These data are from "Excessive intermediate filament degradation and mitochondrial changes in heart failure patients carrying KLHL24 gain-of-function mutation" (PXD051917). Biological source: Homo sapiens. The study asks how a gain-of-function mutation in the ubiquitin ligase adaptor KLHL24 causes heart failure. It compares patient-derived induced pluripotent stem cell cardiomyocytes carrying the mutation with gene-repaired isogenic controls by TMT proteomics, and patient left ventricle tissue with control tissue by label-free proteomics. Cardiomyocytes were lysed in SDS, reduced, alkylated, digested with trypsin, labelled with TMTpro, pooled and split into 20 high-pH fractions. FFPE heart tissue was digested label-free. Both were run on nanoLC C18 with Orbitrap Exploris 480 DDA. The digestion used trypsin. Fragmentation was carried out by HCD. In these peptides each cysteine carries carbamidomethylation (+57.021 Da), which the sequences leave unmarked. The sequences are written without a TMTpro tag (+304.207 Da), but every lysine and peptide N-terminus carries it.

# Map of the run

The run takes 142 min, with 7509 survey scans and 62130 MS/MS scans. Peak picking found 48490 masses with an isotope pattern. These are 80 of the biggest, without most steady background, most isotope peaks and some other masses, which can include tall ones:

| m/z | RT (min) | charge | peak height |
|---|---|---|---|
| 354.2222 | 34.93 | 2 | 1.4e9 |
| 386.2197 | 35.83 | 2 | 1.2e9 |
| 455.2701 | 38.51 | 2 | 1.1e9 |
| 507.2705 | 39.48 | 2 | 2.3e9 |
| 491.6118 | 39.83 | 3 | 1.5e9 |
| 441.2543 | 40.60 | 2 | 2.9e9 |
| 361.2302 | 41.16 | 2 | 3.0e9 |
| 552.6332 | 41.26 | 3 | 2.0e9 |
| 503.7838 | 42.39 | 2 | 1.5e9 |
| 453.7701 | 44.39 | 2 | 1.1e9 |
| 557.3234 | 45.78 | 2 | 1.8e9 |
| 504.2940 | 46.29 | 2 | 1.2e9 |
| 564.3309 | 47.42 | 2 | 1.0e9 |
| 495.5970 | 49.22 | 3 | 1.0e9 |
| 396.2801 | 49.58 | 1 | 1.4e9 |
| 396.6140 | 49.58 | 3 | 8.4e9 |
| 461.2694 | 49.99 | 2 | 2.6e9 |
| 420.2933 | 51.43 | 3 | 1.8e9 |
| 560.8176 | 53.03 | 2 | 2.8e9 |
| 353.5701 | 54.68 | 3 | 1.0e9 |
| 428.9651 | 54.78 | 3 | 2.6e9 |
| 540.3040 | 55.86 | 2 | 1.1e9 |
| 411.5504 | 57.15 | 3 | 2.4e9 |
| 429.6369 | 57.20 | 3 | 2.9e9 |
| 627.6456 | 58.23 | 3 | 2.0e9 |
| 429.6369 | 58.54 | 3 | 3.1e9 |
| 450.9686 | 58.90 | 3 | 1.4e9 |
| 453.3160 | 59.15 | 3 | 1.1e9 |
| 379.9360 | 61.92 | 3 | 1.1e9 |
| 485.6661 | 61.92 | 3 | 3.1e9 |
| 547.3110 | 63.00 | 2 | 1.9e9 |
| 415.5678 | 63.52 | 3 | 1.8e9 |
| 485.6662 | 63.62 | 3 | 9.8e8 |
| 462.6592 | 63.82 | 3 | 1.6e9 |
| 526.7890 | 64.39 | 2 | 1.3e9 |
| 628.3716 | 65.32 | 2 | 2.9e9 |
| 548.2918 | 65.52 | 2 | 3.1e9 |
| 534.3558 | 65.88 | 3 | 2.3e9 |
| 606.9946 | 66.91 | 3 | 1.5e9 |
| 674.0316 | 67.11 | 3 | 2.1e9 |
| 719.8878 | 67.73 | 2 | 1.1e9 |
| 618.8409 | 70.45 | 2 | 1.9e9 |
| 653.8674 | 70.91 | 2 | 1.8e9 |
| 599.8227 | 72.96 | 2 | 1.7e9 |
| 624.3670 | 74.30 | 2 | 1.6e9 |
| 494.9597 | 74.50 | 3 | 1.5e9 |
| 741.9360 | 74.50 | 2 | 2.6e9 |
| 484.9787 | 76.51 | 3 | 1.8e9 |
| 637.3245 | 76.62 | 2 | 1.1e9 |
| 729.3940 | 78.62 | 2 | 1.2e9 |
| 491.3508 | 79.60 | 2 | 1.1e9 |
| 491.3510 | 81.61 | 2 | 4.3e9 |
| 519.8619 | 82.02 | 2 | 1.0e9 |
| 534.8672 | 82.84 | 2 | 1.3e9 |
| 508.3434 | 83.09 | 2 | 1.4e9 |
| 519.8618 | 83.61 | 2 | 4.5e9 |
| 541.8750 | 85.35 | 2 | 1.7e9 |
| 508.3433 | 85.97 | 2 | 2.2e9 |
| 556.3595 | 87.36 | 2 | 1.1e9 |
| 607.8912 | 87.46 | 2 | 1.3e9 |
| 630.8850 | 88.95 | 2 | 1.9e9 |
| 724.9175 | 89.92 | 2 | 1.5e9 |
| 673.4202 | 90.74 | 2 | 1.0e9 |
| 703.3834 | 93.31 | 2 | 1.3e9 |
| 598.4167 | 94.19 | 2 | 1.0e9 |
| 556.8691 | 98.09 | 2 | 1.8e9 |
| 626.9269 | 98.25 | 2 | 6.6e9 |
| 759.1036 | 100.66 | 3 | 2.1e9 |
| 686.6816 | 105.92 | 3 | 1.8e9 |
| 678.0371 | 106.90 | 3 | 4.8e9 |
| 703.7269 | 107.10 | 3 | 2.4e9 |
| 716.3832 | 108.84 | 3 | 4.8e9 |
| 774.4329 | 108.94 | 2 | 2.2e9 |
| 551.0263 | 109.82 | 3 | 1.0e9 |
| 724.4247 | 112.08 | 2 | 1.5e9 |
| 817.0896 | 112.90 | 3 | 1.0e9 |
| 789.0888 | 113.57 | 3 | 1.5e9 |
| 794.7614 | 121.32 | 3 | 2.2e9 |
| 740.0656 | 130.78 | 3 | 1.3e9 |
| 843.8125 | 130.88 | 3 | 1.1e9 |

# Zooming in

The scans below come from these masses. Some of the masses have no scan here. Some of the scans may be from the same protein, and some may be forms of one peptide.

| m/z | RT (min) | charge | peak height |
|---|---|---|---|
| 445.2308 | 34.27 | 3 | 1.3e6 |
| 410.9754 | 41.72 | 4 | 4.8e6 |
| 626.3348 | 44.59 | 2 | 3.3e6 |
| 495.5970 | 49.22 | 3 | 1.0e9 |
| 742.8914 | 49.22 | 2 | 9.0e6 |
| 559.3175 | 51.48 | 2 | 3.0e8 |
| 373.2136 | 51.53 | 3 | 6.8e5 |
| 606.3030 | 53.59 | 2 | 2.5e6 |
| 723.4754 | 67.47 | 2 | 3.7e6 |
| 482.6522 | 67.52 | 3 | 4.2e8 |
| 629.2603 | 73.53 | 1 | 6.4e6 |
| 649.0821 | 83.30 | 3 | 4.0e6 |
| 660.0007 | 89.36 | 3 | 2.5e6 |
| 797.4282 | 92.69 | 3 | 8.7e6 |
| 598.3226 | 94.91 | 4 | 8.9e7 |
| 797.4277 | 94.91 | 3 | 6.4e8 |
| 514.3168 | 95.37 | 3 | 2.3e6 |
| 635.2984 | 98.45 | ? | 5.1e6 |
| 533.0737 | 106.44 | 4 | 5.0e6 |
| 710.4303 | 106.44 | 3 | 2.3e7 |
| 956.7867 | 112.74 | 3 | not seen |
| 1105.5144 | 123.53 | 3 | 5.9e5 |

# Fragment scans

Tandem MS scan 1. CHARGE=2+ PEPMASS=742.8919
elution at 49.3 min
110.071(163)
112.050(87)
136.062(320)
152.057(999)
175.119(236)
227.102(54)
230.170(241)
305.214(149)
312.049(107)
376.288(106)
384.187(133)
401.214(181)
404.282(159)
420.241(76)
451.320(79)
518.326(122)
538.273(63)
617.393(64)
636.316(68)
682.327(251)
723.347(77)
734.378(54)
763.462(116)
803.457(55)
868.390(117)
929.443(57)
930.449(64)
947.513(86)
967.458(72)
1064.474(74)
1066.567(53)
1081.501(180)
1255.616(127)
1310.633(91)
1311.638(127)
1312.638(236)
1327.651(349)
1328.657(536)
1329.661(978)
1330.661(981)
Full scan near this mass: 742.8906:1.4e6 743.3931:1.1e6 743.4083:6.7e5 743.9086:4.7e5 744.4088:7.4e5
Proposed sequence: VNVGEGSHPER
Chance of being right: 0.99
Alternatives: n/a
Protein: Filamin-C (FLNC, Q14315)
Assigned peaks: y_1 = 175.119 | y_3 = 401.214 | y_4 = 538.273 | y_6 = 682.327 | y_8 = 868.390 | y_9 = 967.458 | y_10 = 1081.501 | b_1 = 404.282 | b_2 = 518.326 | b_3 = 617.393 | b_5 = 803.457 | b_7 = 947.513 | y_3-NH3 = 384.187 | y_10-NH3 = 1064.474 | b_8-H2O = 1066.567 | a_1 = 376.288 | precursor-NH3 2+ = 734.378 | Imm-H = 110.071 | tag ion = 305.214

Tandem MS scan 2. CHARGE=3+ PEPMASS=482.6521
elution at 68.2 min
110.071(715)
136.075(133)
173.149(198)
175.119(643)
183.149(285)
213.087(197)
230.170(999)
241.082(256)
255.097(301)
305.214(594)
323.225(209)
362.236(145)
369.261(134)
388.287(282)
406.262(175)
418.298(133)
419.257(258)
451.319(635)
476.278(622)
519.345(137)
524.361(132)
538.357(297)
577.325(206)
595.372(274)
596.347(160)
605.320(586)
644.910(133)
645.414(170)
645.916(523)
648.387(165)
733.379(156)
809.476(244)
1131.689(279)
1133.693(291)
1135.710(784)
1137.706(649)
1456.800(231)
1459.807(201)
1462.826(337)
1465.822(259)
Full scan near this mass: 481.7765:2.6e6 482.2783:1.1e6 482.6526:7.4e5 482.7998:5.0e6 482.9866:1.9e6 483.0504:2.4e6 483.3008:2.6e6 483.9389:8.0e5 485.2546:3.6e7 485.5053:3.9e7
Proposed sequence: LKPGAPVR
Chance of being right: 0.90
Alternatives: n/a
Protein: Filamin-C (FLNC, Q14315)
Assigned peaks: y_1 = 175.119 | y_6 = 596.347 | b_1 = 418.298 | b_5 2+ = 538.357 | tag ion = 305.214

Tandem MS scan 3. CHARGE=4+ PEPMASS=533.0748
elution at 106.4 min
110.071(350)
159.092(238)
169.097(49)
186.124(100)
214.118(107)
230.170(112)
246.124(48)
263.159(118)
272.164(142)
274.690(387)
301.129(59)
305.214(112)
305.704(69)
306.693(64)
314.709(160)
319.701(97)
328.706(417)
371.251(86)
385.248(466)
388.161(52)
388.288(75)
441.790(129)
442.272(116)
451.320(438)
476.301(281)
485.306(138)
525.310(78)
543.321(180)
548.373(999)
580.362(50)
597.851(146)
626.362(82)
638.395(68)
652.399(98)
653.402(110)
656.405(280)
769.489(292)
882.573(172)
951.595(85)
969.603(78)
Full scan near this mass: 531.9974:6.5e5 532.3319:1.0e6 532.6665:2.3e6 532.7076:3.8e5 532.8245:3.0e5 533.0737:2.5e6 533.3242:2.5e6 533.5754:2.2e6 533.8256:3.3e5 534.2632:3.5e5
Proposed sequence: HTIIISWGGVNVPK
Chance of being right: 0.99
Alternatives: n/a
Protein: Filamin-C (FLNC, Q14315)
Assigned peaks: y_1 = 451.320 | y_2 = 548.373 | y_2 2+ = 274.690 | b_1 = 442.272 | b_2 = 543.321 | b_2 2+ = 272.164 | b_3 = 656.405 | b_3 2+ = 328.706 | b_4 = 769.489 | b_4 2+ = 385.248 | b_5 = 882.573 | b_5 2+ = 441.790 | b_6 = 969.603 | b_6 2+ = 485.306 | b_2-H2O = 525.310 | b_2-H2O 2+ = 263.159 | b_3-H2O = 638.395 | b_3-H2O 2+ = 319.701 | b_6-H2O = 951.595 | b_6-H2O 2+ = 476.301 | b_8-H2O 2+ = 597.851 | b_9-H2O 2+ = 626.362 | internal VN-CO = 186.124 | internal VN = 214.118 | internal WGG = 301.129 | internal SWGG = 388.161 | Imm-H = 110.071 | Imm-W = 159.092 | tag ion = 305.214

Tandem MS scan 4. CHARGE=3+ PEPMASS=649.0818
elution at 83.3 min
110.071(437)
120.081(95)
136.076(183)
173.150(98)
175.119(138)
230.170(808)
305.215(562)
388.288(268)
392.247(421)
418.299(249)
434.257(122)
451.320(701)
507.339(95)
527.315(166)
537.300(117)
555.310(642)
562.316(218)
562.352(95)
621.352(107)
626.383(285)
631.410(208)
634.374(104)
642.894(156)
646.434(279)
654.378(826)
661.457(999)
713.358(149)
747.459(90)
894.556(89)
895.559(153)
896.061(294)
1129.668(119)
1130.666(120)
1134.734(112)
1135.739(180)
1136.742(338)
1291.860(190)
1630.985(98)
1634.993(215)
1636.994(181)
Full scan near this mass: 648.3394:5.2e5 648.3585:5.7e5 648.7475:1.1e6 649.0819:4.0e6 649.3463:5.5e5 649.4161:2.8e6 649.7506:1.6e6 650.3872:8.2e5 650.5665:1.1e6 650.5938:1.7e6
Proposed sequence: SYVPTKPIK
Chance of being right: 0.99
Alternatives: n/a
Protein: Filamin-C (FLNC, Q14315)
Assigned peaks: y_1 = 451.320 | y_3 = 661.457 | y_6 = 1291.860 | y_6 2+ = 646.434 | b_1 = 392.247 | b_2 = 555.310 | b_3 = 654.378 | b_6 2+ = 642.894 | b_2-H2O = 537.300 | a_2 = 527.315 | a_3 = 626.383 | internal PTK = 631.410 | Imm-Y = 136.076 | tag ion = 305.215

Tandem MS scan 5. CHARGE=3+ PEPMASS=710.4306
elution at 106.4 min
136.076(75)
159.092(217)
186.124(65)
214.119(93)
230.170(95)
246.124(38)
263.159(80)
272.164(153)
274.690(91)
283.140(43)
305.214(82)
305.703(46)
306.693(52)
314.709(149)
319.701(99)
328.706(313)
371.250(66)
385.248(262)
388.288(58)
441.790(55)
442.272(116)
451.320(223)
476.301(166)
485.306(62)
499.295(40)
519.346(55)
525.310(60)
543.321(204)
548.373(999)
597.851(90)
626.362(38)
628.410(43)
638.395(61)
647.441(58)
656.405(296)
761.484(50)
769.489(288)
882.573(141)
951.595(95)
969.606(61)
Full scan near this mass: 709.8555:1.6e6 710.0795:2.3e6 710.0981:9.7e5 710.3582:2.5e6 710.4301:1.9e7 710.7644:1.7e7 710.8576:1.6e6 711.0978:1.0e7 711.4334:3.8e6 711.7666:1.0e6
The same neutral mass as scan 3, in a different charge state and at about the same time. The peaks in common include scan 3's b_4 2+, b_5, b_5 2+, b_6, b_6 2+, y_1, y_2 and y_2 2+.
Proposed sequence: HTIIISWGGVNVPK
Chance of being right: 0.99
Alternatives: n/a
Protein: Filamin-C (FLNC, Q14315)
Assigned peaks: y_1 = 451.320 | y_2 = 548.373 | y_2 2+ = 274.690 | y_3 = 647.441 | y_4 = 761.484 | b_1 = 442.272 | b_2 = 543.321 | b_2 2+ = 272.164 | b_3 = 656.405 | b_3 2+ = 328.706 | b_4 = 769.489 | b_4 2+ = 385.248 | b_5 = 882.573 | b_5 2+ = 441.790 | b_6 = 969.606 | b_6 2+ = 485.306 | b_2-H2O = 525.310 | b_2-H2O 2+ = 263.159 | b_3-H2O = 638.395 | b_3-H2O 2+ = 319.701 | b_6-H2O = 951.595 | b_6-H2O 2+ = 476.301 | b_8-H2O 2+ = 597.851 | b_9-H2O 2+ = 626.362 | a_3 = 628.410 | internal VN-CO = 186.124 | internal VN = 214.119 | Imm-W = 159.092 | tag ion = 305.214

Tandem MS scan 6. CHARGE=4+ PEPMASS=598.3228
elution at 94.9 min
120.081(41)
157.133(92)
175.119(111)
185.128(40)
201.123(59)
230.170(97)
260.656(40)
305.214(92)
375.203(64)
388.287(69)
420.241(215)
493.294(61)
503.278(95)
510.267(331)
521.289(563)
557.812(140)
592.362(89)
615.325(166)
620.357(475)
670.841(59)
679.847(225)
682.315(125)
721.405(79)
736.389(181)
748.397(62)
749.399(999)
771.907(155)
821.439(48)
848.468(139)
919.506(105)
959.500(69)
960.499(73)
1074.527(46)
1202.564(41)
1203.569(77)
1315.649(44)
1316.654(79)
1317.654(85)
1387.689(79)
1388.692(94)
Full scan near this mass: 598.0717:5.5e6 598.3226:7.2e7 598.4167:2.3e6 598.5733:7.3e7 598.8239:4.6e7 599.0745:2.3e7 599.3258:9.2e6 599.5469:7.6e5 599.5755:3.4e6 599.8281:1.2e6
Proposed sequence: DTVEVALEDKGDSTFR
Chance of being right: 0.99
Alternatives: n/a
Protein: Filamin-C (FLNC, Q14315)
Assigned peaks: y_1 = 175.119 | y_4 = 510.267 | y_6 = 682.315 | y_7 2+ = 557.812 | y_8 2+ = 615.325 | y_9 2+ = 679.847 | y_10 2+ = 736.389 | y_11 2+ = 771.907 | y_12 2+ = 821.439 | b_1 = 420.241 | b_2 = 521.289 | b_3 = 620.357 | b_4 = 749.399 | b_5 = 848.468 | b_6 = 919.506 | y_9-H2O 2+ = 670.841 | b_2-H2O = 503.278 | a_2 = 493.294 | a_3 = 592.362 | a_4 = 721.405 | internal AL-CO = 157.133 | internal AL = 185.128 | internal TV = 201.123 | Imm-F = 120.081 | tag ion = 305.214

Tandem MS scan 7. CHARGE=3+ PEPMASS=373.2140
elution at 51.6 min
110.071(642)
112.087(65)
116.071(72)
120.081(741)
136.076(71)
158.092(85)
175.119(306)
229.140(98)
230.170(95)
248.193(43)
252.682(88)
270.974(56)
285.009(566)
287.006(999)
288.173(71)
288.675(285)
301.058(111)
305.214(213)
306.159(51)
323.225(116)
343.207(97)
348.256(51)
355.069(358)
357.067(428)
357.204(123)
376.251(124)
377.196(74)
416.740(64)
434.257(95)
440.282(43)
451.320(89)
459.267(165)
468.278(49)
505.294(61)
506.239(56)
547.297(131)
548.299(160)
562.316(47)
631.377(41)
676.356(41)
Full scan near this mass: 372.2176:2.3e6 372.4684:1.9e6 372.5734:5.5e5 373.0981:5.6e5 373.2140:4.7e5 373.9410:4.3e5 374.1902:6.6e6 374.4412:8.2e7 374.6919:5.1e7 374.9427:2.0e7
Proposed sequence: AEGPGLNR
Chance of being right: 0.90
Alternatives: n/a
Protein: Filamin-C (FLNC, Q14315)
Assigned peaks: y_1 = 175.119 | y_4 = 459.267 | b_1 = 376.251 | b_2 = 505.294 | b_3 = 562.316 | y_1-NH3 = 158.092 | a_1 = 348.256 | Imm-R-NH3 = 112.087 | tag ion = 305.214

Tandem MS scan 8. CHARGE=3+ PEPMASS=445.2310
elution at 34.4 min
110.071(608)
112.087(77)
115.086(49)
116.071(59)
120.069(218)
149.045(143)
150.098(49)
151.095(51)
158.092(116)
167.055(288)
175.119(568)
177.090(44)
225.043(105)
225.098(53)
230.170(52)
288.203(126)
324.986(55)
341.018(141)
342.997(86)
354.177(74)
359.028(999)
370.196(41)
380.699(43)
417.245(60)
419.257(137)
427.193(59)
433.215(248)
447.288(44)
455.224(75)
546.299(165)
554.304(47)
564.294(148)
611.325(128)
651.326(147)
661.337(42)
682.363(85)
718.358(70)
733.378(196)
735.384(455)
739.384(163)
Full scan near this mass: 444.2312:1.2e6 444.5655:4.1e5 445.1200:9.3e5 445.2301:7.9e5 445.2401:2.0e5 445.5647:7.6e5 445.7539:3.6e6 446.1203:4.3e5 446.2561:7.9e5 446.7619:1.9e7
Proposed sequence: SGDSHLGGGSR
Chance of being right: 0.99
Alternatives: n/a
Protein: Integrator complex subunit 13 (INTS13, Q9NVM9)
Assigned peaks: y_1 = 175.119 | y_5 = 433.215 | y_6 = 546.299 | b_3 = 564.294 | b_4 = 651.326 | y_1-NH3 = 158.092 | Imm-H = 110.071 | Imm-R-NH3 = 112.087

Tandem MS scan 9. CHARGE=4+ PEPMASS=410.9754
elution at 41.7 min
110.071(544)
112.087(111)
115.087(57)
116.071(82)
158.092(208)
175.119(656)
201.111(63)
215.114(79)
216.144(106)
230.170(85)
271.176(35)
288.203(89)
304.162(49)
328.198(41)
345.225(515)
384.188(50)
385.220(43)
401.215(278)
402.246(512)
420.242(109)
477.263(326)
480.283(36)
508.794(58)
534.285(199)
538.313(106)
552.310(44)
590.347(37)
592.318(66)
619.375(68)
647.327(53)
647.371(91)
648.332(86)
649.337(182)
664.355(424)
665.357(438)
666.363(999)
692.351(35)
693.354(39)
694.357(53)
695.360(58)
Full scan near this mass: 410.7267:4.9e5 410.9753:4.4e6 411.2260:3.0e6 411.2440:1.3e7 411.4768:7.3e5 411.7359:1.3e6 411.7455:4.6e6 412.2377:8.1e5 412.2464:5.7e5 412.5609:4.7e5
Proposed sequence: RVNVGEGSHPER
Chance of being right: 0.85
Alternatives: other, probability 0.15
Protein: Filamin-C (FLNC, Q14315)
Assigned peaks: y_1 = 175.119 | y_2 = 304.162 | y_3 = 401.215 | y_3 2+ = 201.111 | b_6 2+ = 480.283 | b_7 2+ = 508.794 | b_8 2+ = 552.310 | y_1-NH3 = 158.092 | y_3-NH3 = 384.188 | Imm-H = 110.071 | Imm-R-NH3 = 112.087

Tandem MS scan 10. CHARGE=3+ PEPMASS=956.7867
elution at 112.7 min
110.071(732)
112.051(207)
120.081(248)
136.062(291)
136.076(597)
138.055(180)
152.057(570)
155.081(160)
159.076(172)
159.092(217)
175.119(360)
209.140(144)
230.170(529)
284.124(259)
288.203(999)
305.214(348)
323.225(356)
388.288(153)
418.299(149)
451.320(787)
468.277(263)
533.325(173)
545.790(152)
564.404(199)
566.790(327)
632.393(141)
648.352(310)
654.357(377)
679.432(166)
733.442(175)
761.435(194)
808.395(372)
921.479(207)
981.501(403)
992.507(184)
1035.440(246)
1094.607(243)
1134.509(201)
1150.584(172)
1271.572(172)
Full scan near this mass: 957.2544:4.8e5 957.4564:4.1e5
Proposed sequence: YWPTEPGEYAVHVICDDEDIR
Chance of being right: 0.90
Alternatives: n/a
Protein: Filamin-C (FLNC, Q14315)
Assigned peaks: y_1 = 175.119 | y_2 = 288.203 | y_8 = 1035.440 | y_9 = 1134.509 | y_10 = 1271.572 | b_1 = 468.277 | b_2 = 654.357 | b_5 = 981.501 | internal EPG = 284.124 | Imm-H = 110.071 | Imm-Y = 136.076 | Imm-W = 159.092 | tag ion = 305.214

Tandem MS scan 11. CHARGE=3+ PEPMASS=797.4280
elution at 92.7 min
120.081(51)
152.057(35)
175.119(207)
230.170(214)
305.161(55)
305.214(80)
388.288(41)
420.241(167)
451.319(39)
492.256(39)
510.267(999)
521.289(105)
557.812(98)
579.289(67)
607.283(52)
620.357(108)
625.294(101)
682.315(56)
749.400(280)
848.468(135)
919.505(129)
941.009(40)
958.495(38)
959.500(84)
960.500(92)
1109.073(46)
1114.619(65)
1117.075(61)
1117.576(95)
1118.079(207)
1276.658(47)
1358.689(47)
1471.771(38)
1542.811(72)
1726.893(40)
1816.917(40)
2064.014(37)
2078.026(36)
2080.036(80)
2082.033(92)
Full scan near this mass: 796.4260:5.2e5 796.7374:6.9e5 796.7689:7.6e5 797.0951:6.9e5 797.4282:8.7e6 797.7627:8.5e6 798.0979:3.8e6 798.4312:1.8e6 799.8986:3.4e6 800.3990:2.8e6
Same neutral mass as scan 6, at another charge, but 2 min earlier. Recurring here: scan 6's b_3, b_4, b_5, b_6, y_1, y_4, y_6 and y_7 2+.
Proposed sequence: DTVEVALEDKGDSTFR
Chance of being right: 0.99
Alternatives: n/a
Protein: Filamin-C (FLNC, Q14315)
Assigned peaks: y_1 = 175.119 | y_4 = 510.267 | y_5 = 625.294 | y_6 = 682.315 | y_7 = 1114.619 | y_7 2+ = 557.812 | y_9 = 1358.689 | y_10 = 1471.771 | y_11 = 1542.811 | b_1 = 420.241 | b_2 = 521.289 | b_3 = 620.357 | b_4 = 749.400 | b_5 = 848.468 | b_6 = 919.505 | b_9 = 1276.658 | b_12 2+ = 941.009 | y_2-NH3 = 305.161 | y_4-H2O = 492.256 | y_5-H2O = 607.283 | Imm-F = 120.081 | tag ion = 305.214

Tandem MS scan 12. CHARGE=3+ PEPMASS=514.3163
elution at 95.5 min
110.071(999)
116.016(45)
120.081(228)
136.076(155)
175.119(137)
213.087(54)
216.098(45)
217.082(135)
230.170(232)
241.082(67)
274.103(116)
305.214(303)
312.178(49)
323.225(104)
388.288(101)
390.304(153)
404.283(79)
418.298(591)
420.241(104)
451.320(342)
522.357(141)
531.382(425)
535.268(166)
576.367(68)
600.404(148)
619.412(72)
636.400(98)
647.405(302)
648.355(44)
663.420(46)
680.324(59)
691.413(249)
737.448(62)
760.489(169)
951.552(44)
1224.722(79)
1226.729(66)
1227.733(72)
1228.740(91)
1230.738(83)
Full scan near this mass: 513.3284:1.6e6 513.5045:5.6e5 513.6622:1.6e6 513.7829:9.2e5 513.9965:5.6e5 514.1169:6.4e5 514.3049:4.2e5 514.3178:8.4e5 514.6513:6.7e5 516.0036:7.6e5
Proposed sequence: IICITNAK
Chance of being right: 0.99
Alternatives: n/a
Protein: Integrator complex subunit 13 (INTS13, Q9NVM9)
Assigned peaks: y_1 = 451.320 | y_2 = 522.357 | y_3 = 636.400 | y_4 = 737.448 | b_1 = 418.298 | b_2 = 531.382 | b_3 = 691.413 | a_1 = 390.304 | a_3 = 663.420 | tag ion = 305.214

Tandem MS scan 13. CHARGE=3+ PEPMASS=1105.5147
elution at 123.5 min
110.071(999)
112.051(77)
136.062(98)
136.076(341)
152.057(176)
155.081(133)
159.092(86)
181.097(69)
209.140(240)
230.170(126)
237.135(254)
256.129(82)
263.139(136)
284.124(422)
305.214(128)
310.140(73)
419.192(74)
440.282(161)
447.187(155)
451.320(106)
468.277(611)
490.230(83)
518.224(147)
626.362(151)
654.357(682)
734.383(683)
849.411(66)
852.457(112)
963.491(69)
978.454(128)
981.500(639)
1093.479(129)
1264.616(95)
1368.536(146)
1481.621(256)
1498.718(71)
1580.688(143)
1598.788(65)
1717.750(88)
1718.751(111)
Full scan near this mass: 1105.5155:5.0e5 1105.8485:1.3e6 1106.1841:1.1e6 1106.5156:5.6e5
Against scan 10, this peptide measures about 446.18 Da heavier. Recurring here: that scan's b_1, b_2 and b_5. Shifted by that mass: that scan's y_2 to 734.383 (y_6 here), y_8 to 1481.621 (y_12 here), y_9 to 1580.688 (y_13 here), y_10 to 1717.750 (y_14 here).
Proposed sequence: YWPTEPGEYAVHVICDDEDIRDSPF
Chance of being right: 0.99
Alternatives: n/a
Protein: Filamin-C (FLNC, Q14315)
Assigned peaks: y_2 = 263.139 | y_6 = 734.383 | y_7 = 849.411 | y_8 = 978.454 | y_9 = 1093.479 | y_11 = 1368.536 | y_12 = 1481.621 | y_13 = 1580.688 | y_14 = 1717.750 | b_1 = 468.277 | b_2 = 654.357 | b_4 = 852.457 | b_5 = 981.500 | b_8 = 1264.616 | b_10 = 1498.718 | y_4-H2O = 447.187 | b_5-H2O = 963.491 | a_1 = 440.282 | a_2 = 626.362 | internal PG = 155.081 | internal VH-CO = 209.140 | internal VH = 237.135 | internal EPG = 284.124 | internal PGEYA = 518.224 | Imm-H = 110.071 | Imm-Y = 136.076 | Imm-W = 159.092 | tag ion = 305.214 | y_14 isotope = 1718.751

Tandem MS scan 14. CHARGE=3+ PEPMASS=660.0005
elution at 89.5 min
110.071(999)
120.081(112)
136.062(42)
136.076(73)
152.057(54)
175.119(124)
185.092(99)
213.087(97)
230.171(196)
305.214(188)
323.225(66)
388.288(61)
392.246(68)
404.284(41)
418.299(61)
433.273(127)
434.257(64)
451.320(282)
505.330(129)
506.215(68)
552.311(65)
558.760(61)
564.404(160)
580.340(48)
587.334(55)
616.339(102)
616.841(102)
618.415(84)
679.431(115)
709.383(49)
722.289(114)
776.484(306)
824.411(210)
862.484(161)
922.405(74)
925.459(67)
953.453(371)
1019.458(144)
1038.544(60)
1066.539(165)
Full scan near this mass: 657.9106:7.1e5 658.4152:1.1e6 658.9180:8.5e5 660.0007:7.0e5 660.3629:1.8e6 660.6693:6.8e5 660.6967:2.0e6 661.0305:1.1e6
Proposed sequence: SILEDPPSISEGCGGR
Chance of being right: 0.99
Alternatives: n/a
Protein: Integrator complex subunit 13 (INTS13, Q9NVM9)
Assigned peaks: y_1 = 175.119 | y_5 = 506.215 | y_7 = 722.289 | y_9 = 922.405 | y_10 = 1019.458 | y_11 2+ = 558.760 | b_1 = 392.246 | b_2 = 505.330 | b_3 = 618.415 | b_5 = 862.484 | tag ion = 305.214
Probable co-eluting peptide: QFEDELHPDLK, charge 3, m/z 660.36; its peaks: y_1 = 451.320 | y_2 = 564.404 | b_2 = 580.340 | y_3 = 679.431 | b_3 = 709.383 | y_4 = 776.484 | b_4 = 824.411 | b_5 = 953.453 | b_6 = 1066.539

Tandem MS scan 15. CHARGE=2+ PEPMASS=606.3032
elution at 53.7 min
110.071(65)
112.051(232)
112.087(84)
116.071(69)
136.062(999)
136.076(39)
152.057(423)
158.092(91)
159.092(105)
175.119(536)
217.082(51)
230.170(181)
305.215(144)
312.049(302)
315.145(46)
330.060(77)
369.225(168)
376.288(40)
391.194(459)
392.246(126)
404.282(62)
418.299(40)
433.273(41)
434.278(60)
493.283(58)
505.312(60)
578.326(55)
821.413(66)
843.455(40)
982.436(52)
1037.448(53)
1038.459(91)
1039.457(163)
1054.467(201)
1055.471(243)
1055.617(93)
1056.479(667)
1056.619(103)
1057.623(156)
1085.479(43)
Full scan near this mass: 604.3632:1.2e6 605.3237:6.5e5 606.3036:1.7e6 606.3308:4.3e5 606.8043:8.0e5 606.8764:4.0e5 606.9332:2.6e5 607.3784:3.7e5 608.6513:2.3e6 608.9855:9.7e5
Proposed sequence: SWQDSER
Chance of being right: 0.99
Alternatives: n/a
Protein: Integrator complex subunit 13 (INTS13, Q9NVM9)
Assigned peaks: y_1 = 175.119 | y_3 = 391.194 | b_1 = 392.246 | b_2 = 578.326 | b_4 = 821.413 | y_1-NH3 = 158.092 | Imm-R-NH3 = 112.087 | Imm-W = 159.092 | tag ion = 305.215

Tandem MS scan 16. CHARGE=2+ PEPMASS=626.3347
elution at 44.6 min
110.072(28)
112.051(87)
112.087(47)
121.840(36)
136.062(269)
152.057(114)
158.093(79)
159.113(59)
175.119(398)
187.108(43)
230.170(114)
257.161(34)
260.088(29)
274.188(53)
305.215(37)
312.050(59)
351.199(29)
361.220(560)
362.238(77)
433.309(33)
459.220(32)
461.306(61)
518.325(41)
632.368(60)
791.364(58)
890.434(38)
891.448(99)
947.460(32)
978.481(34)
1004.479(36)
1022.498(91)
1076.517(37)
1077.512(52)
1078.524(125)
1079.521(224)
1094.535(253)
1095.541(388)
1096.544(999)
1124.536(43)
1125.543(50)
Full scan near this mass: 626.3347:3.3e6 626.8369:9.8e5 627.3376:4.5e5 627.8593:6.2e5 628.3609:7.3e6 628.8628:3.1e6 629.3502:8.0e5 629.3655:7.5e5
Proposed sequence: GVGNSGDSVR
Chance of being right: 0.99
Alternatives: n/a
Protein: Homeobox protein Nkx-2.6 (NKX2-6, A6NCS4)
Assigned peaks: y_1 = 175.119 | y_2 = 274.188 | y_3 = 361.220 | y_8 = 791.364 | y_9 = 890.434 | b_1 = 362.238 | b_2 = 461.306 | b_3 = 518.325 | b_4 = 632.368 | b_7 = 891.448 | b_8 = 978.481 | y_1-NH3 = 158.093 | y_2-NH3 = 257.161 | y_4-NH3 = 459.220 | a_2 = 433.309 | internal SGD = 260.088 | Imm-R-NH3 = 112.087 | tag ion = 305.215

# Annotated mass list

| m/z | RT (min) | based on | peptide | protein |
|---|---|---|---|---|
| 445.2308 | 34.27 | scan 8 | SGDSHLGGGSR | INTS13 |
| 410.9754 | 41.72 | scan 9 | RVNVGEGSHPER | FLNC |
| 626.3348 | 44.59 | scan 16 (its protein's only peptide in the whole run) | GVGNSGDSVR | NKX2-6 (rests on one peptide) |
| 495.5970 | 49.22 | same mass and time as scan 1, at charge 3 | VNVGEGSHPER | FLNC |
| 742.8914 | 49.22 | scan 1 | VNVGEGSHPER | FLNC |
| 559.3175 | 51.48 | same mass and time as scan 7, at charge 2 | AEGPGLNR | FLNC |
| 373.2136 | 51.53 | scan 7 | AEGPGLNR | FLNC |
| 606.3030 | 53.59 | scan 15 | SWQDSER | INTS13 |
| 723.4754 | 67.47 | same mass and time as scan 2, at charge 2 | LKPGAPVR | FLNC |
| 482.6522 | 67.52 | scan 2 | LKPGAPVR | FLNC |
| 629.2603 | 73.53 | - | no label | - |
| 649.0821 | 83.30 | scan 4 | SYVPTKPIK | FLNC |
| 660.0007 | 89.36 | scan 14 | SILEDPPSISEGCGGR | INTS13 |
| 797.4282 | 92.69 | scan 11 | DTVEVALEDKGDSTFR | FLNC |
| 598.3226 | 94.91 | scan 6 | DTVEVALEDKGDSTFR | FLNC |
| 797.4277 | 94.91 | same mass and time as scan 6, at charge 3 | DTVEVALEDKGDSTFR | FLNC |
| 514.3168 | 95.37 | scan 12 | IICITNAK | INTS13 |
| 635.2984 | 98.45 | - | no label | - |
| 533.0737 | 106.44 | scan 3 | HTIIISWGGVNVPK | FLNC |
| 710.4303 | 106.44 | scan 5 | HTIIISWGGVNVPK | FLNC |
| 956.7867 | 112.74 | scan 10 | YWPTEPGEYAVHVICDDEDIR | FLNC |
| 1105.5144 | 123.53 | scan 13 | YWPTEPGEYAVHVICDDEDIRDSPF | FLNC |

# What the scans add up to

- Scans 1, 2, 3, 4, 5, 6, 7, 9, 10, 11 and 13: 9 peptides of Filamin-C (FLNC, Q14315). These scans cover residues 262-269, 422-437, 630-654, 729-751, 755-766 and 872-879 of its 2725 residues.
- Scans 8, 12, 14 and 15: 4 peptides of Integrator complex subunit 13 (INTS13, Q9NVM9). These scans cover residues 160-167, 296-306, 394-409 and 596-602 of its 706 residues.